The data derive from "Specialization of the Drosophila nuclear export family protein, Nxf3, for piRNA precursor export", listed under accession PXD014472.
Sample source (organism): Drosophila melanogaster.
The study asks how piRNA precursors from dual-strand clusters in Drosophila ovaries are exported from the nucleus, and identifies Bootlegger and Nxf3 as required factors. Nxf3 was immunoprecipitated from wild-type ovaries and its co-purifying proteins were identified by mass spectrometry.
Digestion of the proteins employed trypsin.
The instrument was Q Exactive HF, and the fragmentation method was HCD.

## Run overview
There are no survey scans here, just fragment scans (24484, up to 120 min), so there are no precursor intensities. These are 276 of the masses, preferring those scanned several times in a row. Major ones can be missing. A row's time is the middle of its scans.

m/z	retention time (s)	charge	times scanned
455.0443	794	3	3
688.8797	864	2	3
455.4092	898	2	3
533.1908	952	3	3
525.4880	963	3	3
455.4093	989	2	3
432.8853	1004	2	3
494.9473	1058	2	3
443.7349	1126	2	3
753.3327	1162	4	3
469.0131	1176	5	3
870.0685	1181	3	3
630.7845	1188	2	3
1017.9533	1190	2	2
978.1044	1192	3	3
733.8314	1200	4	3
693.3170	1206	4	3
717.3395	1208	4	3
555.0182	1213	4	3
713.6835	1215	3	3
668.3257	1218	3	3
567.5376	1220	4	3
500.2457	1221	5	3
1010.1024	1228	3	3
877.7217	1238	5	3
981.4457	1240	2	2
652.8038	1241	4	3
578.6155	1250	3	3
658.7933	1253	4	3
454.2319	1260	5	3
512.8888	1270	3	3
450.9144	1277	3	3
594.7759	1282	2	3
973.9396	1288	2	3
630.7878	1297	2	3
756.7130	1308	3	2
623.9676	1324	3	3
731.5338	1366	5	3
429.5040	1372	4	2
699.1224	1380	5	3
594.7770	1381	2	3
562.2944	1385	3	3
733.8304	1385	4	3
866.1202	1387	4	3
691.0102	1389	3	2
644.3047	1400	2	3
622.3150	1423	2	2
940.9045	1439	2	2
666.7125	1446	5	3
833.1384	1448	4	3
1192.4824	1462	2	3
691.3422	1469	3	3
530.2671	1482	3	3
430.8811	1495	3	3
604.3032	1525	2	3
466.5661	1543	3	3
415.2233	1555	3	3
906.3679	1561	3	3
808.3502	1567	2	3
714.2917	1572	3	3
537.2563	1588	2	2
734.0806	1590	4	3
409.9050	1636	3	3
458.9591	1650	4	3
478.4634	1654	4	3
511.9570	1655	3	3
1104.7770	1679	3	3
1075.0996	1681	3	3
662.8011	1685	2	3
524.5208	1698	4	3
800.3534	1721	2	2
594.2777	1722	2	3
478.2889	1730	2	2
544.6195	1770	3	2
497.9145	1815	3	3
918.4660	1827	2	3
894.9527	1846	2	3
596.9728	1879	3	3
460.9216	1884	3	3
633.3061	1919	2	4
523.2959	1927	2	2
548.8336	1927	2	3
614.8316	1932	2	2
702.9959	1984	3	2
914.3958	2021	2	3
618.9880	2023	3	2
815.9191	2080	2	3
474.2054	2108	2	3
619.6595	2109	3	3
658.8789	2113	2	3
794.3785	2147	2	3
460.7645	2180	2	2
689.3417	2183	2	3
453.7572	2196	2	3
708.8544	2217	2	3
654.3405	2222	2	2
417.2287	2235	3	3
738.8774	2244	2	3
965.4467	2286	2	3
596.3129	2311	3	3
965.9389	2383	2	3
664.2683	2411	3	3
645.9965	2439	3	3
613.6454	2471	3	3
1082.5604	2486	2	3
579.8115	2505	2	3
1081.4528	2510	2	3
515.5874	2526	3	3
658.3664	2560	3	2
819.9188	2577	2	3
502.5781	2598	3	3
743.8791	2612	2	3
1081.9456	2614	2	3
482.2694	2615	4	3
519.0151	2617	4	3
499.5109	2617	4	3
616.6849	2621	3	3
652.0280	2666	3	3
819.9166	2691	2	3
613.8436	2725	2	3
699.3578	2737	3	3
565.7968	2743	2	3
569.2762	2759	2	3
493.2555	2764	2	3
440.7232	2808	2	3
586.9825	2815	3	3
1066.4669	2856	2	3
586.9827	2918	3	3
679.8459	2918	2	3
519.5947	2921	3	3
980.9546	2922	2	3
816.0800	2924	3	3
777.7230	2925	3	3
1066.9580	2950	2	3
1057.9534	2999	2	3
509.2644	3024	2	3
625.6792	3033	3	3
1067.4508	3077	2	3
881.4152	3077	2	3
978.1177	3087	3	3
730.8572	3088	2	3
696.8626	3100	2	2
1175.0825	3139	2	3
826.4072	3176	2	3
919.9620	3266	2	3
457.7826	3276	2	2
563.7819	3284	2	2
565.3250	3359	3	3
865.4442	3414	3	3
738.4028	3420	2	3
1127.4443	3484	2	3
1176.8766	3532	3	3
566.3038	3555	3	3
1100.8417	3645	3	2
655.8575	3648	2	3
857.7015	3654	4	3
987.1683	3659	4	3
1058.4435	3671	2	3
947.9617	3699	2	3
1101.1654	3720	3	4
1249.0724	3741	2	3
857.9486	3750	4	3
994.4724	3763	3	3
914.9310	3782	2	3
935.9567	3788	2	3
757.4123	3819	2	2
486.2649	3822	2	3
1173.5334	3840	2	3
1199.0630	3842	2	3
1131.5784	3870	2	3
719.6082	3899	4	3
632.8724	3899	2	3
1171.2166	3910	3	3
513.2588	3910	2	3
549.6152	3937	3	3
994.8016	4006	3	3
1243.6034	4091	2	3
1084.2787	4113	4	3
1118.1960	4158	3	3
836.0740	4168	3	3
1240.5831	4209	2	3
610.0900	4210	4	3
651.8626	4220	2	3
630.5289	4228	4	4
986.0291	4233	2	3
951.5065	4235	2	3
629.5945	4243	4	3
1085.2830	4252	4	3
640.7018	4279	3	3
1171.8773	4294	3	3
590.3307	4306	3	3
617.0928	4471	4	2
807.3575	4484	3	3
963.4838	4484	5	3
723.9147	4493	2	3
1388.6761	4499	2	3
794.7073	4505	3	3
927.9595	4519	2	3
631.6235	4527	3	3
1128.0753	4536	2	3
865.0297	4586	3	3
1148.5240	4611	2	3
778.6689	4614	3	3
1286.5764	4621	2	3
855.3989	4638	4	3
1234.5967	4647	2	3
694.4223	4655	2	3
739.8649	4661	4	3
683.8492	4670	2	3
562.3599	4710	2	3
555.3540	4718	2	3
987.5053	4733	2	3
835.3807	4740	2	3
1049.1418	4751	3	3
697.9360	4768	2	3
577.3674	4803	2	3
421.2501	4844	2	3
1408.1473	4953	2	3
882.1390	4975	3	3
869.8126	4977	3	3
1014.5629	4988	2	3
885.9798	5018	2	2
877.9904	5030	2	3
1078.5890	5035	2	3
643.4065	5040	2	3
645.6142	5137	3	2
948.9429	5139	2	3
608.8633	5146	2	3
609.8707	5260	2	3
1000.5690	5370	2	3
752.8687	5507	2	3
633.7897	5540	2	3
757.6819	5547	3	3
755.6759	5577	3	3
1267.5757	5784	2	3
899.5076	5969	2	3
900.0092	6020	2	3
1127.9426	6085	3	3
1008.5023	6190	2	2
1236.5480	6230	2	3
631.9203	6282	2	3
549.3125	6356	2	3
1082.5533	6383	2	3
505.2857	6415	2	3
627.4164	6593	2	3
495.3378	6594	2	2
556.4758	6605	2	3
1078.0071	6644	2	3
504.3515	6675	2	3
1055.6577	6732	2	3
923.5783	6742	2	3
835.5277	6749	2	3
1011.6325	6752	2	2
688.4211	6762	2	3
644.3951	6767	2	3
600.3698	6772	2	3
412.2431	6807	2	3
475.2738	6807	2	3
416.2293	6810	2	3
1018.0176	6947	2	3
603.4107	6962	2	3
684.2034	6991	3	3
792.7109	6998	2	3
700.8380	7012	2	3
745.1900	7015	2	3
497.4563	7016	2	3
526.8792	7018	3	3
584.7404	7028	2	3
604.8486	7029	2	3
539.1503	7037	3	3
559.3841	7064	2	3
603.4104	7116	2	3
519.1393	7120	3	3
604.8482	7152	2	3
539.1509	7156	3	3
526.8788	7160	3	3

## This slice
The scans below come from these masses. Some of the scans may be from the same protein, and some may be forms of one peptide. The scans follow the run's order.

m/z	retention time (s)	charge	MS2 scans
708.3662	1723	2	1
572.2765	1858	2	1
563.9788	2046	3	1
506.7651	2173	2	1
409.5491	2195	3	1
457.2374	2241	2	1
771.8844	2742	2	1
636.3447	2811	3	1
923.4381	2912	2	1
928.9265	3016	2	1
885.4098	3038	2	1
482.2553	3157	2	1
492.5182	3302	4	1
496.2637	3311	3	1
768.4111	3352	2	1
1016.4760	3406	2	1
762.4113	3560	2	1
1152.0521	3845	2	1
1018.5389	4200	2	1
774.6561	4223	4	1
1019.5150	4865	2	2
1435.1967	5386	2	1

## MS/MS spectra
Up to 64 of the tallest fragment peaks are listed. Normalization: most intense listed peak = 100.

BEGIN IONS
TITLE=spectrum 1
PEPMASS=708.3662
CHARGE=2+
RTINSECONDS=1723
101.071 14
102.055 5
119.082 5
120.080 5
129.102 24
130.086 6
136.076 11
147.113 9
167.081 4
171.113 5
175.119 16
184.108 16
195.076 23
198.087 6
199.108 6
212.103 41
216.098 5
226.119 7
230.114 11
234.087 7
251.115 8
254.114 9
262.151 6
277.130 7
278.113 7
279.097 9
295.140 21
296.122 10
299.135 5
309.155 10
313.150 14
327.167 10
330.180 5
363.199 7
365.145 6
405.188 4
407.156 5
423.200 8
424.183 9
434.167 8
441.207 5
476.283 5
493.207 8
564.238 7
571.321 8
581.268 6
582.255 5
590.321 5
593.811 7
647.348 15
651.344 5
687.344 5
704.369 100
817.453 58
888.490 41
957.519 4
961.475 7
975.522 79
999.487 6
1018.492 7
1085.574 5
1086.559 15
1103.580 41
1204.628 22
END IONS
Fragment annotation:
y1 175.119
y2 262.151
y3 363.199
y4 476.283
y5 590.321
y6 647.348
y7 704.369
y8 817.453
y9 888.490
y10 975.522
y11 1103.580
y12 1204.628
y13²⁺ 651.344
b2 212.103
b3 313.150
b4 441.207
y7-NH3 687.344
y10-H2O 957.519
y11-H2O 1085.574
y11-NH3 1086.559
y12-H2O²⁺ 593.811
b2-NH3 195.076
b3-H2O 295.140
b3-NH3 296.122
b4-H2O 423.200
b4-NH3 424.183
b6-H2O 581.268
b6-NH3 582.255
a2 184.108
IG internal 171.113
QS-H2O internal 198.087
PT internal 199.108
QS internal 216.098
TQ internal 230.114
PTQ-H2O internal 309.155
PTQ internal 327.167
immonium Q 101.071
Top hit: NPTQSAIGGNLTSR
Assignment confidence: confident

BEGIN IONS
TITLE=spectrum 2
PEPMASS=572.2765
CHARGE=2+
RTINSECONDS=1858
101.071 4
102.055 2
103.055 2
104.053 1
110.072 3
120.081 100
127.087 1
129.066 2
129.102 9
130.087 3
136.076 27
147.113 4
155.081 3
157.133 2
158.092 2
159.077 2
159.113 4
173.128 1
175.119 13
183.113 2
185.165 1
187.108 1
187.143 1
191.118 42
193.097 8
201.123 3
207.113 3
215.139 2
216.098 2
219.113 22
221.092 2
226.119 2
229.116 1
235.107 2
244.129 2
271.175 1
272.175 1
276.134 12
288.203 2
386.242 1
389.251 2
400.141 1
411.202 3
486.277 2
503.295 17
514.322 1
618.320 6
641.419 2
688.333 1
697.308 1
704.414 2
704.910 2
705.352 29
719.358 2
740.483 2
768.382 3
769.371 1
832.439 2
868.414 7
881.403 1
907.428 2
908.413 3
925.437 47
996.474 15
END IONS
Fragment annotation:
y1 175.119
y2 288.203
y3 389.251
y4 503.295
y5 618.320
y6 705.352
y7 868.414
y8 925.437
y9 996.474
b2 219.113
b3 276.134
y1-NH3 158.092
y2-NH3 271.175
y6-NH3 688.333
y8-H2O 907.428
y8-NH3 908.413
a2 191.118
AG-CO internal 101.071
AG internal 129.066
TI-CO internal 187.143
GY-CO internal 193.097
TI internal 215.139
NT internal 216.098
GY internal 221.092
immonium F 120.081
immonium Y 136.076
Top hit: FAGYSDNTIR
Assignment confidence: confident

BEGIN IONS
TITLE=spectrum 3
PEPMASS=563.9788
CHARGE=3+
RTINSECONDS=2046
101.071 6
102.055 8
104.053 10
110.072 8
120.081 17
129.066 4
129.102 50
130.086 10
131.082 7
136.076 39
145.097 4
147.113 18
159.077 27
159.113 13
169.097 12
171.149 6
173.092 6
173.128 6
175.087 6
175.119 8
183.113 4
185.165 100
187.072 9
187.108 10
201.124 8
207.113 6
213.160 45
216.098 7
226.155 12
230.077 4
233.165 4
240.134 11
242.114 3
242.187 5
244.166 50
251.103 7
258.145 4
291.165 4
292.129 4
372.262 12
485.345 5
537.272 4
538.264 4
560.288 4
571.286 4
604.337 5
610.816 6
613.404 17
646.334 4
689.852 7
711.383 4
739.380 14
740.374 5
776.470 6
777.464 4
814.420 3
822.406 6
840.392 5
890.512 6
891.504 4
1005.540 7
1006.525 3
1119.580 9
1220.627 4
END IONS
Fragment annotation:
y1 147.113
y2 244.166
y3 372.262
y4 485.345
y6 613.404
y7 776.470
y8 890.512
y9 1005.540
y10 1119.580
y10²⁺ 560.288
y11 1220.627
y11²⁺ 610.816
y12²⁺ 646.334
y13²⁺ 689.852
y14²⁺ 739.380
b2 213.160
y1-H2O 129.102
y1-NH3 130.086
y2-H2O 226.155
a2 185.165
GA-CO internal 101.071
GA internal 129.066
SA-CO internal 131.082
AT-CO internal 145.097
SA internal 159.077
VS-CO internal 159.113
VS-H2O internal 169.097
AT internal 173.092
VS internal 187.108
TN internal 216.098
ND internal 230.077
VSA-H2O internal 240.134
LK internal 242.187
VSA internal 258.145
YGA internal 292.129
immonium Y 136.076
Top hit: LVVSATNDNYGALKPK
Assignment confidence: confident

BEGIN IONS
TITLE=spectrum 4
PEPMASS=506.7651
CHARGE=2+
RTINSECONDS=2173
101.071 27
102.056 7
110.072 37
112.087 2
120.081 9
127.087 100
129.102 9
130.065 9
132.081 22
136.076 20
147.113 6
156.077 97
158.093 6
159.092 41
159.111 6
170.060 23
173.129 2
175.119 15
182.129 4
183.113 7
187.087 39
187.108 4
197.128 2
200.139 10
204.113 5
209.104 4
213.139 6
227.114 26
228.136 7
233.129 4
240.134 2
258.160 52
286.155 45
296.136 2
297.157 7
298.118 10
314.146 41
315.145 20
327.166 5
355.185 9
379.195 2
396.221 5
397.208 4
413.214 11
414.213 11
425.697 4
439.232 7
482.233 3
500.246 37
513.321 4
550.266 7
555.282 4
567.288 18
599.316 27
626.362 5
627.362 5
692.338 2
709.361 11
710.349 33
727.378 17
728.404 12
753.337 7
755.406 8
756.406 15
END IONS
Fragment annotation:
y1 156.077
y2 227.114
y3 314.146
y4 413.214
y5 500.246
y6 599.316
y7 727.378
b2 286.155
b3 414.213
y2-H2O 209.104
y3-H2O 296.136
y5-H2O 482.233
y7-H2O 709.361
y7-NH3 710.349
y7-H2O²⁺ 355.185
a2 258.160
VS-CO internal 159.111
VS internal 187.108
QV-CO internal 200.139
QV internal 228.136
WQ internal 315.145
immonium Q 101.071
immonium H 110.072
immonium W 159.092
Top hit: VWQVSVSAH
Assignment confidence: confident

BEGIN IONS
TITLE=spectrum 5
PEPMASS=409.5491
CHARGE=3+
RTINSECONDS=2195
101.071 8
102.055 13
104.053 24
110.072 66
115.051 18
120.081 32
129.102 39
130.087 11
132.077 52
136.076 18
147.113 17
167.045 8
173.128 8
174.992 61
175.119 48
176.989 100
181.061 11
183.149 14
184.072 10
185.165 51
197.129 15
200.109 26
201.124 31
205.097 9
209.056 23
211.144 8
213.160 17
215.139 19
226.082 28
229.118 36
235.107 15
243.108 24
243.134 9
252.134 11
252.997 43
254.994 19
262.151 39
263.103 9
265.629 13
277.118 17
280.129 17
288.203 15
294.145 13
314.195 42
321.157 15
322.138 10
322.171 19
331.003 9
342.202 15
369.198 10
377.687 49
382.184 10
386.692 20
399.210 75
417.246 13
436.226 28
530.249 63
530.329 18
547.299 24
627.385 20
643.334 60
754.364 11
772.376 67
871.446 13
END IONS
Fragment annotation:
y1 175.119
y2 262.151
y3 399.210
y3²⁺ 200.109
y4 530.249
y4²⁺ 265.629
y5 643.334
y5²⁺ 322.171
y6 772.376
y6²⁺ 386.692
y7 871.446
y7²⁺ 436.226
b2 243.108
y3-NH3 382.184
y6-H2O 754.364
y6-H2O²⁺ 377.687
b2-NH3 226.082
LV-CO internal 185.165
VE-CO internal 201.124
LV internal 213.160
EL-CO internal 215.139
VE internal 229.118
EL internal 243.134
LVE internal 342.202
immonium Q 101.071
immonium E 102.055
immonium M 104.053
immonium H 110.072
Top hit: NQLVELMHSR
Assignment confidence: confident

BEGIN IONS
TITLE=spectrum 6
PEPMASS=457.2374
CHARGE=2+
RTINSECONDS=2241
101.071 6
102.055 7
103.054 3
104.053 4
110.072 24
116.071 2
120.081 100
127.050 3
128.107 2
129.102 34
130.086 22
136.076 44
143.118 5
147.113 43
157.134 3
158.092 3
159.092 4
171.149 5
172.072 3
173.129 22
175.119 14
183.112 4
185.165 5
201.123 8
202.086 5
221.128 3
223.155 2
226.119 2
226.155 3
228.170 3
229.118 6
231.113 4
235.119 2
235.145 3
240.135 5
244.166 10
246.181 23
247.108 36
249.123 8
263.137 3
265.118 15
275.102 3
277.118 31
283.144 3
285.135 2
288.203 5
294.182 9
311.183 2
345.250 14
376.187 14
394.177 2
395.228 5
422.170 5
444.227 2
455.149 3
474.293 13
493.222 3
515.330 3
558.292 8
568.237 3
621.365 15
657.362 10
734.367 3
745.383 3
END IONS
Fragment annotation:
y1 147.113
y2 246.181
y3 345.250
y4 474.293
y5 621.365
y5²⁺ 311.183
y1-H2O 129.102
y1-NH3 130.086
y2-H2O 228.170
b2-H2O 275.102
b3-H2O 422.170
a1 102.055
a2 265.118
EV-CO internal 201.123
EV internal 229.118
FE-CO internal 249.123
FE internal 277.118
FEV internal 376.187
immonium F 120.081
immonium Y 136.076
Top hit: EYFEVVK
Assignment confidence: confident

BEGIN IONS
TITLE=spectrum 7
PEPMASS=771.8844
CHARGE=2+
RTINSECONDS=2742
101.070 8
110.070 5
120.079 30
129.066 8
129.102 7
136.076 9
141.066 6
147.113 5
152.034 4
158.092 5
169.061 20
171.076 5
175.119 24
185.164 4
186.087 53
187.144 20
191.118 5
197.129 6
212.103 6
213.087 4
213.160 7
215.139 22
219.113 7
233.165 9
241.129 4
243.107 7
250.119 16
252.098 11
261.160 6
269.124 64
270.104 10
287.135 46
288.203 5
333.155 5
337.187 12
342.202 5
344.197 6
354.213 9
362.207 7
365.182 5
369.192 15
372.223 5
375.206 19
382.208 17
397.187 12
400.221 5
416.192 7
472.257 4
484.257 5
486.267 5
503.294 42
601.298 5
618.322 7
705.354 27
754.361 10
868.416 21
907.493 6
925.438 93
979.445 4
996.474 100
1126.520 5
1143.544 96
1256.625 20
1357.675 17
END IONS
Relative to scan 2, the neutral mass is about 399.22 Da heavier. Recurring here: scan 2's y1, y2, y4, y6, y7 and y9. Moved by the same mass: scan 2's b2 to 618.322 (b6 here).
Fragment annotation:
y1 175.119
y2 288.203
y4 503.294
y6 705.354
y7 868.416
y9 996.474
y10 1143.544
y11 1256.625
y12 1357.675
b2 186.087
b3 287.135
b4 400.221
b6 618.322
b9 925.438
y3-NH3 372.223
y4-NH3 486.267
y9-NH3 979.445
y10-NH3 1126.520
b2-NH3 169.061
b3-H2O 269.124
b4-H2O 382.208
b6-NH3 601.298
a2 158.092
AG internal 129.066
TL-CO internal 187.144
FA-CO internal 191.118
TL-H2O internal 197.129
TL internal 215.139
FA internal 219.113
LF-CO internal 233.165
LF internal 261.160
TLF-H2O internal 344.197
TLF internal 362.207
immonium Q 101.070
immonium F 120.079
immonium Y 136.076
Top hit: GQTLFAGYSDNTIR
Assignment confidence: confident

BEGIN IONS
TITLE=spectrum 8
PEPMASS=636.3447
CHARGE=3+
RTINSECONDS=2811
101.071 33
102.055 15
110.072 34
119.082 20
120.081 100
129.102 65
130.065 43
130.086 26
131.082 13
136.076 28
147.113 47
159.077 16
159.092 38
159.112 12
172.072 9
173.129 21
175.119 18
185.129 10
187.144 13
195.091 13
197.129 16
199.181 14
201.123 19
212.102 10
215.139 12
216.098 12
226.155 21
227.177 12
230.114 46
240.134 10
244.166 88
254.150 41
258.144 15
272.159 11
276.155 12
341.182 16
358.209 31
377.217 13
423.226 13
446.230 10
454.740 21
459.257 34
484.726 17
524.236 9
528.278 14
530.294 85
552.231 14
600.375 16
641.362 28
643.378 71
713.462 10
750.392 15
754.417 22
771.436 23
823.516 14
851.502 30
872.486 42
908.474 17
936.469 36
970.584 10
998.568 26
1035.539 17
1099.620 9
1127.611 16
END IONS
Fragment annotation:
y1 147.113
y2 244.166
y3 358.209
y4 459.257
y5 530.294
y6 643.378
y7 771.436
y8 872.486
b2 159.077
b3 272.159
b8 750.392
b9 936.469
b10 1035.539
y1-H2O 129.102
y1-NH3 130.086
y2-H2O 226.155
y3-NH3 341.182
y7-NH3 754.417
y7-H2O²⁺ 377.217
b3-H2O 254.150
a2 131.082
a9 908.474
NG internal 172.072
VT-CO internal 173.129
IA internal 185.129
TL-CO internal 187.144
TL-H2O internal 197.129
LI-CO internal 199.181
VT internal 201.123
NP internal 212.102
TL internal 215.139
TN internal 216.098
LI internal 227.177
TQ internal 230.114
immonium Q 101.071
immonium H 110.072
immonium W 159.092
Top hit: GTLIGHNGWVTQIATNPK
Assignment confidence: confident

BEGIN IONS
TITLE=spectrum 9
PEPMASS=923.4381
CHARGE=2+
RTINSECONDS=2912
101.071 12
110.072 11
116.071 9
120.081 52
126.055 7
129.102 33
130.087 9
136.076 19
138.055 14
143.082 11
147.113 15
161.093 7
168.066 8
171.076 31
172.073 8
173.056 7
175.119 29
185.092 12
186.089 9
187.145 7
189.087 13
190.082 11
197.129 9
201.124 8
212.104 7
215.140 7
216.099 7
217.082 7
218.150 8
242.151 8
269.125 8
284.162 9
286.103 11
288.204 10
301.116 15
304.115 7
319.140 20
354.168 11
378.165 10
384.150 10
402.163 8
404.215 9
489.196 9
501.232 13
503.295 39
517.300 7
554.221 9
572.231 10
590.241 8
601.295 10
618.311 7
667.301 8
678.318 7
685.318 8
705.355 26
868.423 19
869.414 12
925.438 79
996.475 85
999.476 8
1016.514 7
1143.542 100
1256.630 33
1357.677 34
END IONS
Relative to scan 7, this peptide measures about 303.11 Da heavier. Shared peaks include that scan's y2, y4, y6, y7, y9, y10, y11 and y12. Shifted by that mass: scan 7's b2 to 489.196 (b5 here), b3 to 590.241 (b6 here).
Fragment annotation:
y1 175.119
y2 288.204
y4 503.295
y6 705.355
y7 868.423
y8 925.438
y9 996.475
y10 1143.542
y11 1256.630
y12 1357.677
b2 189.087
b3 304.115
b5 489.196
b6 590.241
y5-NH3 601.295
b2-H2O 171.076
b3-H2O 286.103
b6-H2O 572.231
b7-H2O 685.318
a2 161.093
DG internal 173.056
GQ internal 186.089
TL-CO internal 187.145
TL-H2O internal 197.129
TL internal 215.140
NT internal 216.099
TD internal 217.082
DGQ internal 301.116
TDGQ internal 402.163
immonium Q 101.071
immonium F 120.081
immonium Y 136.076
Top hit: STDGQTLFAGYSDNTIR
Assignment confidence: confident

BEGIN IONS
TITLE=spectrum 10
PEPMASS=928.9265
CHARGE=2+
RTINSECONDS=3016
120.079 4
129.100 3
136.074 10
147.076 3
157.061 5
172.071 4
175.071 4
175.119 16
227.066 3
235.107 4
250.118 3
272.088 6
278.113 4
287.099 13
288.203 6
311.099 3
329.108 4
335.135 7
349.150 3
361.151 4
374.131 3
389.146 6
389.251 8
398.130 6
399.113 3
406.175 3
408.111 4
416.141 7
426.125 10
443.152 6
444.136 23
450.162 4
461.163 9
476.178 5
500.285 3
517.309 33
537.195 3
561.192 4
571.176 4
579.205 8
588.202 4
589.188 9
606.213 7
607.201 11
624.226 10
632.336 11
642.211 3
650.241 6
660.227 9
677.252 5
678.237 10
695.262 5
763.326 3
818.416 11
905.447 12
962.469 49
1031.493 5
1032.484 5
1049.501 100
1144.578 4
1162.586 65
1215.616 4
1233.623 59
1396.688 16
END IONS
Fragment annotation:
y1 175.119
y2 288.203
y3 389.251
y4 517.309
y5 632.336
y6 818.416
y7 905.447
y8 962.469
y9 1049.501
y10 1162.586
y11 1233.623
y12 1396.688
b2 175.071
b5 461.163
b6 624.226
b7 695.262
y4-NH3 500.285
y9-H2O 1031.493
y9-NH3 1032.484
y10-H2O 1144.578
y11-H2O 1215.616
b2-H2O 157.061
b3-H2O 272.088
b4-H2O 329.108
b5-H2O 443.152
b5-NH3 444.136
b6-H2O 606.213
b6-NH3 607.201
b7-H2O 677.252
b7-NH3 678.237
a2 147.076
GN internal 172.071
YA internal 235.107
NY-CO internal 250.118
NY internal 278.113
DGN internal 287.099
GNY internal 335.135
NYA internal 349.150
SDGN internal 374.131
SWD internal 389.146
GNYA internal 406.175
DGNY internal 450.162
immonium Y 136.074
Top hit: SSDGNYALSGSWDQTLR
Assignment confidence: confident

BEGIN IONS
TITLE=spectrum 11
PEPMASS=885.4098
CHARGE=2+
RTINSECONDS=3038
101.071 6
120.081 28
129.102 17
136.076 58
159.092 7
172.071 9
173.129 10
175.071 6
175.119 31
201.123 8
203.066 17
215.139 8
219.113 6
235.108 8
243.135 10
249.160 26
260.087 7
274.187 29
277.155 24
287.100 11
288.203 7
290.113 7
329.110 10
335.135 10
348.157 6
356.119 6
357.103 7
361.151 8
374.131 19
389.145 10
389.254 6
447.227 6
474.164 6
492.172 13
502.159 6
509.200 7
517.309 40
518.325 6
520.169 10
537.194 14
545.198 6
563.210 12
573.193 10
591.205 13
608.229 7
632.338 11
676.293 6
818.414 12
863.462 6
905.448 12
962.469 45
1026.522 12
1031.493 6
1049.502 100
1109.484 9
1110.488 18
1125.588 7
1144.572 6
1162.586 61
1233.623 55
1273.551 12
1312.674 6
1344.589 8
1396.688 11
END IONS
Compared with scan 10, this peptide measures about 87.03 Da lighter. Recurring here: scan 10's y5, y6, y7, y8, y9, y10, y11 and y12. Moved by the same mass: scan 10's b5 to 374.131 (b4 here), b6 to 537.194 (b5 here), b7 to 608.229 (b6 here).
Fragment annotation:
y1 175.119
y2 288.203
y3 389.254
y4 517.309
y5 632.338
y6 818.414
y7 905.448
y8 962.469
y9 1049.502
y10 1162.586
y11 1233.623
y12 1396.688
b2 203.066
b3 260.087
b4 374.131
b5 537.194
b6 608.229
y9-H2O 1031.493
y10-H2O 1144.572
b4-H2O 356.119
b4-NH3 357.103
b5-NH3 520.169
b6-NH3 591.205
a2 175.071
a5 509.200
GN internal 172.071
LS-CO internal 173.129
LS internal 201.123
TL internal 215.139
YA internal 235.108
DGN internal 287.100
GNY internal 335.135
SWD internal 389.145
immonium Q 101.071
immonium Y 136.076
immonium W 159.092
Top hit: SDGNYALSGSWDQTLR
Assignment confidence: confident

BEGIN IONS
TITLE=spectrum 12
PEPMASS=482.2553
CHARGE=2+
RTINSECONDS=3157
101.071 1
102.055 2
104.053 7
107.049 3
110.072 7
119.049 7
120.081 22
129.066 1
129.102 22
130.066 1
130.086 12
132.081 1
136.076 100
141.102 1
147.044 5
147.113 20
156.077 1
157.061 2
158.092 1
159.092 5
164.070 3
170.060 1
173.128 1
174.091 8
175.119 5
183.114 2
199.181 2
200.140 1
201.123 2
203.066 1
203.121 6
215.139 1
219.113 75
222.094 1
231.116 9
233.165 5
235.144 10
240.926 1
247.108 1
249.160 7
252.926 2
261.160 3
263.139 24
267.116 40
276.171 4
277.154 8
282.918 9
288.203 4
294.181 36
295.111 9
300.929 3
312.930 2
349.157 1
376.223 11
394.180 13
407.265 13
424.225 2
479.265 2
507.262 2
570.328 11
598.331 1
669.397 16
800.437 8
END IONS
Fragment annotation:
y1 147.113
y2 294.181
y3 407.265
y4 570.328
y5 669.397
y6 800.437
b2 295.111
b3 394.180
y1-H2O 129.102
y1-NH3 130.086
y2-H2O 276.171
y2-NH3 277.154
a2 267.116
MV-CO internal 203.121
MV internal 231.116
LF-CO internal 233.165
VY-CO internal 235.144
LF internal 261.160
VY internal 263.139
VYL internal 376.223
YLF internal 424.225
MVYL internal 507.262
immonium M 104.053
immonium F 120.081
immonium Y 136.076
Top hit: YMVYLFK
Assignment confidence: confident

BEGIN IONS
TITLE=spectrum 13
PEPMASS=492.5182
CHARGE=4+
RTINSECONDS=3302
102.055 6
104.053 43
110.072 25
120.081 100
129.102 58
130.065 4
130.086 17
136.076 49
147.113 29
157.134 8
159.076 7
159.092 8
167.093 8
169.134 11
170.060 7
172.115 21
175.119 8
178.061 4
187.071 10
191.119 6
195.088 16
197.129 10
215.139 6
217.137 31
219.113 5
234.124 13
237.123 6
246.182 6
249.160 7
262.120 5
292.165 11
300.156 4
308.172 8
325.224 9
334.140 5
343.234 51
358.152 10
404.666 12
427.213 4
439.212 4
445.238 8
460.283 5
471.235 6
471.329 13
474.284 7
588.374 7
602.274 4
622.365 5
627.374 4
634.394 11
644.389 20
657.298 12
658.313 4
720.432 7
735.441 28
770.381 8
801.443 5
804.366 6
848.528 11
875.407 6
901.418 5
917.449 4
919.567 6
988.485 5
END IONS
Fragment annotation:
y1 147.113
y2 246.182
y3 343.234
y4 471.329
y5 634.394
y6 735.441
y7 848.528
y8 919.567
y8²⁺ 460.283
b4 439.212
b5 602.274
b8 901.418
y1-H2O 129.102
y1-NH3 130.086
y3-H2O 325.224
a2 217.137
GE-CO internal 159.076
GH-CO internal 167.093
PV-CO internal 169.134
GE internal 187.071
FA-CO internal 191.119
GH internal 195.088
PV internal 197.129
LT internal 215.139
FA internal 219.113
YK internal 292.165
LGE internal 300.156
IGH internal 308.172
GEF internal 334.140
GHY internal 358.152
IGHY internal 471.235
immonium E 102.055
immonium M 104.053
immonium H 110.072
immonium F 120.081
immonium Y 136.076
Top hit: MIGHYLGEFALTYKPVK
Assignment confidence: confident

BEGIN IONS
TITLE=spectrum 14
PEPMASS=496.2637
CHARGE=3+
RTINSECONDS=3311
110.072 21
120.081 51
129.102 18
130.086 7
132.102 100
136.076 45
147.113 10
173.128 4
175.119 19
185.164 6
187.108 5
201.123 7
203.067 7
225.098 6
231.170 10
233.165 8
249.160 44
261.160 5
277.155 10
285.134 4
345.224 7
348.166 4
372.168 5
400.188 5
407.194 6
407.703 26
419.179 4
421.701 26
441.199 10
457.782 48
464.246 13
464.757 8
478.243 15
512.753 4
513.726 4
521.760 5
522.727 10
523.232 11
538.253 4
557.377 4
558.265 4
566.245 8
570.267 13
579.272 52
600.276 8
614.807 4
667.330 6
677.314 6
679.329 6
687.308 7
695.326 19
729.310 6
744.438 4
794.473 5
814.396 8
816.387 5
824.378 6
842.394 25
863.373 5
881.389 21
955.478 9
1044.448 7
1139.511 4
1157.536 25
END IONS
Fragment annotation:
y1 132.102
y2 231.170
b2 277.155
b5 558.265
b6 695.326
b6²⁺ 348.166
b7 842.394
b7²⁺ 421.701
b8 955.478
b8²⁺ 478.243
b9²⁺ 521.760
b10 1157.536
b10²⁺ 579.272
b6-H2O 677.314
b7-H2O 824.378
b9-H2O²⁺ 512.753
b10-H2O²⁺ 570.267
a2 249.160
a6 667.330
a7 814.396
IS-CO internal 173.128
IS internal 201.123
SD internal 203.067
HS internal 225.098
FI-CO internal 233.165
FI internal 261.160
HF internal 285.134
SHF internal 372.168
GHSH internal 419.179
immonium H 110.072
immonium F 120.081
immonium Y 136.076
Top hit: LYGHSHFISDVVL
Assignment confidence: confident

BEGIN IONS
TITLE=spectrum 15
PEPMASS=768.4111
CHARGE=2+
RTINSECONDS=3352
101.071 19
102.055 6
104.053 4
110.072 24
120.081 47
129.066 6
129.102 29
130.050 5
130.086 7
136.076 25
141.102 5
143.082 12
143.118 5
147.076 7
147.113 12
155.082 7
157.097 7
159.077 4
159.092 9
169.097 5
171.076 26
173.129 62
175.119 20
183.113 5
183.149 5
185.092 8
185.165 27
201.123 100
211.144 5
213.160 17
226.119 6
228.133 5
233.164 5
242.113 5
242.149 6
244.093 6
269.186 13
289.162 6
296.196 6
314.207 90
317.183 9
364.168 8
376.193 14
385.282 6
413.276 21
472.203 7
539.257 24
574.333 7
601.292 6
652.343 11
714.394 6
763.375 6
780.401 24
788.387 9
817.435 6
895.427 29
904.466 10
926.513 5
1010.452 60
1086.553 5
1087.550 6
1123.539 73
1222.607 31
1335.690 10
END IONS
Fragment annotation:
y1 175.119
y3 289.162
y4 376.193
y5 539.257
y6 652.343
y7 780.401
y8 895.427
y9 1010.452
y10 1123.539
y11 1222.607
y12 1335.690
b2 201.123
b3 314.207
b4 413.276
y7-NH3 763.375
b2-H2O 183.113
b3-H2O 296.196
a2 173.129
a4 385.282
LV-CO internal 185.165
LV internal 213.160
QI internal 242.149
DQ internal 244.093
IDDQ internal 472.203
immonium Q 101.071
immonium Y 136.076
Top hit: SLLVIDDQIYSGGR
Assignment confidence: confident

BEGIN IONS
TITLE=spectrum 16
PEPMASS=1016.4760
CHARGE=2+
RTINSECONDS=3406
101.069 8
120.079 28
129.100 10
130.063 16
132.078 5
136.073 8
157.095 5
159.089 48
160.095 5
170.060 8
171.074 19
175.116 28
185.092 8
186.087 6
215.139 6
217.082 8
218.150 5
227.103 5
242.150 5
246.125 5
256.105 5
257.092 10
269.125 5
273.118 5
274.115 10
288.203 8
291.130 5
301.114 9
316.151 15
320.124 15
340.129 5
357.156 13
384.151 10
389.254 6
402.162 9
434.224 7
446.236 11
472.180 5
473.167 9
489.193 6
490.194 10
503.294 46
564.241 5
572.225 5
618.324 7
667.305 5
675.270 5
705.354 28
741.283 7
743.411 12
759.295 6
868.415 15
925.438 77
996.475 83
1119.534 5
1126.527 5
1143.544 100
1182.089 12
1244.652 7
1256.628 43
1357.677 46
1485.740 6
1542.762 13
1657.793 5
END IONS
Against scan 9, this peptide measures about 186.08 Da heavier. Recurring here: scan 9's y4, y6, y7, y8, y9, y10, y11 and y12. Shifted by that mass: that scan's b3 to 490.194 (b4 here), b5 to 675.270 (b6 here).
Fragment annotation:
y1 175.116
y2 288.203
y3 389.254
y4 503.294
y5 618.324
y6 705.354
y7 868.415
y8 925.438
y9 996.475
y10 1143.544
y11 1256.628
y12 1357.677
y13 1485.740
y14 1542.762
y15 1657.793
b2 274.115
b4 490.194
b6 675.270
y10-NH3 1126.527
b2-H2O 256.105
b3-H2O 357.156
b4-H2O 472.180
b7-NH3 759.295
a2 246.125
GQ internal 186.087
TL internal 215.139
TD internal 217.082
DGQ internal 301.114
TDGQ internal 402.162
immonium Q 101.069
immonium F 120.079
immonium Y 136.073
immonium W 159.089
immonium W iso1 160.095
Top hit: WSTDGQTLFAGYSDNTIR
Assignment confidence: confident

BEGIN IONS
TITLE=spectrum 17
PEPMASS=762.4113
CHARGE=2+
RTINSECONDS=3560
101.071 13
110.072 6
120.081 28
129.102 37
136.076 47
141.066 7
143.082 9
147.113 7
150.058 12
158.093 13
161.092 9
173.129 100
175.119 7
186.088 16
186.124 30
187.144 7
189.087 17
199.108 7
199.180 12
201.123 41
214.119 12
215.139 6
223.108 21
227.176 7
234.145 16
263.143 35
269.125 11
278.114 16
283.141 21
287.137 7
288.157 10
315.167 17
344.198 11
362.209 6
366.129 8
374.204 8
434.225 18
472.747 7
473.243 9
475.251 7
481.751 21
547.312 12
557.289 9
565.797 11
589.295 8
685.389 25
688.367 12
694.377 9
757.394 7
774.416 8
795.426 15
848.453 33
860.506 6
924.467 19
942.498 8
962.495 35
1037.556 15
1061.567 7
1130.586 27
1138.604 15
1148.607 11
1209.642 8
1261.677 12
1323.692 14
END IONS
Fragment annotation:
y1 147.113
y2 234.145
y4 434.225
y5 547.312
y6 694.377
y7 795.426
y8 924.467
y9 1037.556
y10 1138.604
y11 1209.642
b2 201.123
b3 315.167
y1-H2O 129.102
a2 173.129
NAT-H2O internal 269.125
NAT internal 287.137
TFL-H2O internal 344.198
TFL internal 362.209
immonium F 120.081
Top hit: TVNATLETFLAESK
Assignment confidence: probable

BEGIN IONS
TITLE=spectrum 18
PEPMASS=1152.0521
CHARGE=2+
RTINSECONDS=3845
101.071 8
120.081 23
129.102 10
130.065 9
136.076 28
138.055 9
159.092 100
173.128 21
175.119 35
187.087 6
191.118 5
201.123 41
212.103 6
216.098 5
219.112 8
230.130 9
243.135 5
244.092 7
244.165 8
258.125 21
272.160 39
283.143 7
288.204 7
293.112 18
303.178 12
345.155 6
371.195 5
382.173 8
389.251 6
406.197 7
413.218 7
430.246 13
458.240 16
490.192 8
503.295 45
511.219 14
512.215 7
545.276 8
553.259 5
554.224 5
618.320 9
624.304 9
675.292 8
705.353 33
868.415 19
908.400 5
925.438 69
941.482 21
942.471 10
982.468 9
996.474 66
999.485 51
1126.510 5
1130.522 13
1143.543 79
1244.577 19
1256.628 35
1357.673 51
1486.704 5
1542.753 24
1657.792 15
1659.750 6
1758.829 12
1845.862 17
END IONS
Compared with scan 16, this peptide measures about 271.15 Da heavier. Shared peaks include that scan's y7, y8, y9, y10, y11, y12, y14 and y15. Shifted by that mass: scan 16's b2 to 545.276 (b5 here).
Fragment annotation:
y1 175.119
y2 288.204
y3 389.251
y4 503.295
y5 618.320
y6 705.353
y7 868.415
y8 925.438
y9 996.474
y10 1143.543
y11 1256.628
y12 1357.673
y14 1542.753
y15 1657.792
y16 1758.829
y17 1845.862
b2 201.123
b3 272.160
b4 458.240
b5 545.276
y10-NH3 1126.510
a2 173.128
a3 244.165
a4 430.246
FA-CO internal 191.118
NT internal 216.098
FA internal 219.112
AW-CO internal 230.130
AW internal 258.125
AWS internal 345.155
WSTD internal 490.192
immonium Q 101.071
immonium F 120.081
immonium Y 136.076
immonium W 159.092
Top hit: SLAWSTDGQTLFAGYSDNTIR
Assignment confidence: confident

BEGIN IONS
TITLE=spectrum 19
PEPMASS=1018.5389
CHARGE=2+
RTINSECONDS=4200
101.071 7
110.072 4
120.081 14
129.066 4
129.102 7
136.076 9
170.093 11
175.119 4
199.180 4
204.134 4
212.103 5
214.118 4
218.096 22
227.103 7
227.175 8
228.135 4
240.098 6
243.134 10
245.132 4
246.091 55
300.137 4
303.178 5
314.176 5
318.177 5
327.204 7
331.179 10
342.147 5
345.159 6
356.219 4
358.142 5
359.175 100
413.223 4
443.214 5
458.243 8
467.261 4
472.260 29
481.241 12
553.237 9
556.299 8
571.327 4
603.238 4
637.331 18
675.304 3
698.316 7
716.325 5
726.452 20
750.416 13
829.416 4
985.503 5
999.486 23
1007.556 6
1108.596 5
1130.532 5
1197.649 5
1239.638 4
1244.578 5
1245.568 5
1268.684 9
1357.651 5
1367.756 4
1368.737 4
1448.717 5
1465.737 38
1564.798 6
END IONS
Fragment annotation:
y2 204.134
y3 318.177
y4 481.241
y6 637.331
y7 750.416
y10 1007.556
y11 1108.596
y12 1239.638
y14 1465.737
y15 1564.798
b2 246.091
b3 359.175
b4 472.260
b5 571.327
y1-H2O 129.102
y14-NH3 1448.717
b3-NH3 342.147
a2 218.096
a3 331.179
II-CO internal 199.180
PE internal 227.103
II internal 227.175
MI internal 245.132
PEM internal 358.142
immonium Y 136.076
Top hit: NMIIVPEMTGSIIGVYNGK
Assignment confidence: confident

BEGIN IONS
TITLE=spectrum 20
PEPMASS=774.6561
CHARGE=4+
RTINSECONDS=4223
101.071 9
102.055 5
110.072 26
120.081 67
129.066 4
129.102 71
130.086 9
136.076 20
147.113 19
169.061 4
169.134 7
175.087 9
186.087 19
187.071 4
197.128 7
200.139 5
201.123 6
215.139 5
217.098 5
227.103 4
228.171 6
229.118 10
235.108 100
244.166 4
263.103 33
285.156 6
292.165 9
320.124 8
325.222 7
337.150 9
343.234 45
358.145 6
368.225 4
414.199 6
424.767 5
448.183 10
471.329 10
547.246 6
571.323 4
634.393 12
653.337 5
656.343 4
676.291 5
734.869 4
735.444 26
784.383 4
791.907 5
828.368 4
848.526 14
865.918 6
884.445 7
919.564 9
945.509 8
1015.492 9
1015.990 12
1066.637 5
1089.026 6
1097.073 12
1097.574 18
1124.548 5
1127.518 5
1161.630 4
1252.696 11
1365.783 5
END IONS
Compared with scan 13, this peptide measures about 1128.55 Da heavier. Recurring here: scan 13's y1, y3, y4, y5, y6, y7 and y8.
Fragment annotation:
y1 147.113
y3 343.234
y4 471.329
y5 634.393
y6 735.444
y6²⁺ 368.225
y7 848.526
y7²⁺ 424.767
y8 919.564
y9 1066.637
y11 1252.696
y12 1365.783
y19²⁺ 1097.073
b2 263.103
b3 320.124
b4 448.183
b5 547.246
b6 676.291
b14²⁺ 784.383
b15²⁺ 865.918
b18²⁺ 1015.492
b19²⁺ 1089.026
b20²⁺ 1124.548
y1-H2O 129.102
y1-NH3 130.086
y2-H2O 228.171
y3-H2O 325.222
a2 235.108
GE-H2O internal 169.061
PV-CO internal 169.134
GQ internal 186.087
GE internal 187.071
PV internal 197.128
VE-CO internal 201.123
LT internal 215.139
PE internal 227.103
VE internal 229.118
GQV internal 285.156
YK internal 292.165
PEM internal 358.145
GQVE internal 414.199
immonium Q 101.071
immonium E 102.055
immonium H 110.072
immonium F 120.081
immonium Y 136.076
b18²⁺ iso1 1015.990
y19²⁺ iso1 1097.574
Top hit: DFGQVEVKPEMIGHYLGEFALTYKPVK
Assignment confidence: confident

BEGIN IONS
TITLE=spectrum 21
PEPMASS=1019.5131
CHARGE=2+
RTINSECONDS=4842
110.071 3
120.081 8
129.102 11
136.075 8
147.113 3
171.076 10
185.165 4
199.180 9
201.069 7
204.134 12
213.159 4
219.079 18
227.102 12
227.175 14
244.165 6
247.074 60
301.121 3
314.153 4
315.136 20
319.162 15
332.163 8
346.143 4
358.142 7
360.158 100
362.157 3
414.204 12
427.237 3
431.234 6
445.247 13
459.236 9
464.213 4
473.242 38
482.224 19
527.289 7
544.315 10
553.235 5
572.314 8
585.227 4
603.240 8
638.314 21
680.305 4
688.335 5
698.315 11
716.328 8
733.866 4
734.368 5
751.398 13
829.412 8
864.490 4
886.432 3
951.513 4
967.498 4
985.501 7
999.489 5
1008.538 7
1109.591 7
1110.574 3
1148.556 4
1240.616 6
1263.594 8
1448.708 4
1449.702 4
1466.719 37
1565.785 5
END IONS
Fragment annotation:
y1 147.113
y2 204.134
y3 319.162
y4 482.224
y6 638.314
y7 751.398
y9 951.513
y10 1008.538
y11 1109.591
y12 1240.616
y14 1466.719
y14²⁺ 733.866
y15 1565.785
b2 247.074
b3 360.158
b4 473.242
b5 572.314
y1-H2O 129.102
y4-H2O 464.213
y7-NH3 734.368
y14-H2O 1448.708
y14-NH3 1449.702
a2 219.079
a3 332.163
a4 445.247
a5 544.315
IV-CO internal 185.165
II-CO internal 199.180
IV internal 213.159
PE internal 227.102
II internal 227.175
PEM internal 358.142
PEMTGS internal 603.240
immonium Y 136.075
Top hit: N[Deamidated]MIIVPEMTGSIIGVYN[Deamidated]GK
Assignment confidence: confident

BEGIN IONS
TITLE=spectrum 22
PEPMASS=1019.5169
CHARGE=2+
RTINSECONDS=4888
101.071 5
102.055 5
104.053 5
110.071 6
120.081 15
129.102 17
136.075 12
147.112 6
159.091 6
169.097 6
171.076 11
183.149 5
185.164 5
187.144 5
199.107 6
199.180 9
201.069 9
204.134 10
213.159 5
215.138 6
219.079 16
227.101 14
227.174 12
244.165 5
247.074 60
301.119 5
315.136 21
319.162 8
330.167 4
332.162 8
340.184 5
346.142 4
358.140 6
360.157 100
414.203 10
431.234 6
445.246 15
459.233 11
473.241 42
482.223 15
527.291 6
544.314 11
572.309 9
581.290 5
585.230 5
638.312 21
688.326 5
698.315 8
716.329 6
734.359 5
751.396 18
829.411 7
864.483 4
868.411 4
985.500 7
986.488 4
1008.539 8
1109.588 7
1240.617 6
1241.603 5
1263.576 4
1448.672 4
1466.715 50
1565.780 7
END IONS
Same precursor as scan 21. The peaks in common include that scan's y4, y6, y7, y10, y11, y12, y14 and y15.
Fragment annotation:
y1 147.112
y2 204.134
y3 319.162
y4 482.223
y5 581.290
y6 638.312
y7 751.396
y8 864.483
y10 1008.539
y11 1109.588
y12 1240.617
y14 1466.715
y15 1565.780
b2 247.074
b3 360.157
b4 473.241
b5 572.309
y1-H2O 129.102
a2 219.079
a3 332.162
a4 445.246
a5 544.314
IV-CO internal 185.164
PE-CO internal 199.107
II-CO internal 199.180
IV internal 213.159
PE internal 227.101
II internal 227.174
PEM internal 358.140
immonium E 102.055
immonium M 104.053
immonium Y 136.075
Top hit: N[Deamidated]MIIVPEMTGSIIGVYN[Deamidated]GK
Assignment confidence: confident

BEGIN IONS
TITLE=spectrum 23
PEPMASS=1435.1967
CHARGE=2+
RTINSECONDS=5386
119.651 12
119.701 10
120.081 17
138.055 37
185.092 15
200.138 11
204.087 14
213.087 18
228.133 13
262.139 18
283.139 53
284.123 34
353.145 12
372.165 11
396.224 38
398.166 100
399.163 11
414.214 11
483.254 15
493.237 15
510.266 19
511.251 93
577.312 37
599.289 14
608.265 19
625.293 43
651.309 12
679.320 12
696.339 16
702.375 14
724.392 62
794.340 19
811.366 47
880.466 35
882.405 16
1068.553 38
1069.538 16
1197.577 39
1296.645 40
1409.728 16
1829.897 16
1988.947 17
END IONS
Fragment annotation:
y2 262.139
y5 577.312
y6 724.392
y8 880.466
y10 1068.553
y11 1197.577
y12 1296.645
y13 1409.728
y17 1829.897
b2 213.087
b3 284.123
b4 398.166
b5 511.251
b6 625.293
b7 811.366
b8 882.405
b5-H2O 493.237
b6-NH3 608.265
b7-NH3 794.340
a2 185.092
a5 483.254
NI-CO internal 200.138
NI internal 228.133
PAN internal 283.139
NWA internal 372.165
PANI internal 396.224
INW internal 414.214
PANIN internal 510.266
PANINW internal 696.339
immonium F 120.081
Top hit: DPANINWASAGAEYIVESTGVFTTIDK
Assignment confidence: confident

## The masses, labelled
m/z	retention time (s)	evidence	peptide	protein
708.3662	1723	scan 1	NPTQSAIGGNLTSR	Klp10A
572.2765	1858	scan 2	FAGYSDNTIR	Rack1
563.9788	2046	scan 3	LVVSATNDNYGALKPK	Serine protease K12H4.7 (Q9VS02)
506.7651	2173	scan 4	VWQVSVSAH	Rack1
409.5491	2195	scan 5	NQLVELMHSR	RpS15
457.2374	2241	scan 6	EYFEVVK	Serine protease K12H4.7 (Q9VS02)
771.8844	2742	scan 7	GQTLFAGYSDNTIR	Rack1
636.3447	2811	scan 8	GTLIGHNGWVTQIATNPK	Rack1
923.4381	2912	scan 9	STDGQTLFAGYSDNTIR	Rack1
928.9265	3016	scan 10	SSDGNYALSGSWDQTLR	Rack1
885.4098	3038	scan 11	SDGNYALSGSWDQTLR	Rack1
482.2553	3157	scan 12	YMVYLFK	Gapdh2 (or a close relative)
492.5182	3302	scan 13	MIGHYLGEFALTYKPVK	RpS15
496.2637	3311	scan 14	LYGHSHFISDVVL	Rack1
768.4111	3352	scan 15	SLLVIDDQIYSGGR	l(3)72Dn
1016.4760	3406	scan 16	WSTDGQTLFAGYSDNTIR	Rack1
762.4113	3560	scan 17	TVNATLETFLAESK	Klp10A
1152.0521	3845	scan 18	SLAWSTDGQTLFAGYSDNTIR	Rack1
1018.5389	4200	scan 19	NMIIVPEMTGSIIGVYNGK	RpS15
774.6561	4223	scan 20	DFGQVEVKPEMIGHYLGEFALTYKPVK	RpS15
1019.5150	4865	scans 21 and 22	N[Deamidated]MIIVPEMTGSIIGVYN[Deamidated]GK	RpS15
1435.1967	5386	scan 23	DPANINWASAGAEYIVESTGVFTTIDK	Gapdh2

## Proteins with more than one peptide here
- Scans 1 and 17: 2 peptides of Kinesin-like protein Klp10A (Klp10A, Q960Z0). These scans cover residues 87-100 and 730-743 of its 805 residues.
- Scans 2, 4, 7, 8, 9, 10, 11, 14, 16 and 18: 10 peptides of Small ribosomal subunit protein RACK1 (Rack1, O18640). These scans cover residues 9-26, 60-89 and 289-318 of its 318 residues.
- Scans 3 and 6: 2 peptides of Serine protease K12H4.7 (Dmel\CG9953, Q9VS02). These scans cover residues 218-224 and 418-433 of its 508 residues.
- Scans 5, 13, 19, 20, 21 and 22: 4 peptides of 40S ribosomal protein S15 (RpS15, Q7JZW2). These scans cover residues 34-43 and 85-130 of its 148 residues.
- Scans 12 and 23: 2 peptides of Glyceraldehyde-3-phosphate dehydrogenase 2 (Gapdh2, P07487). These scans cover residues 39-45 and 78-104 of its 332 residues. 1 of the peptides could also come from a close relative.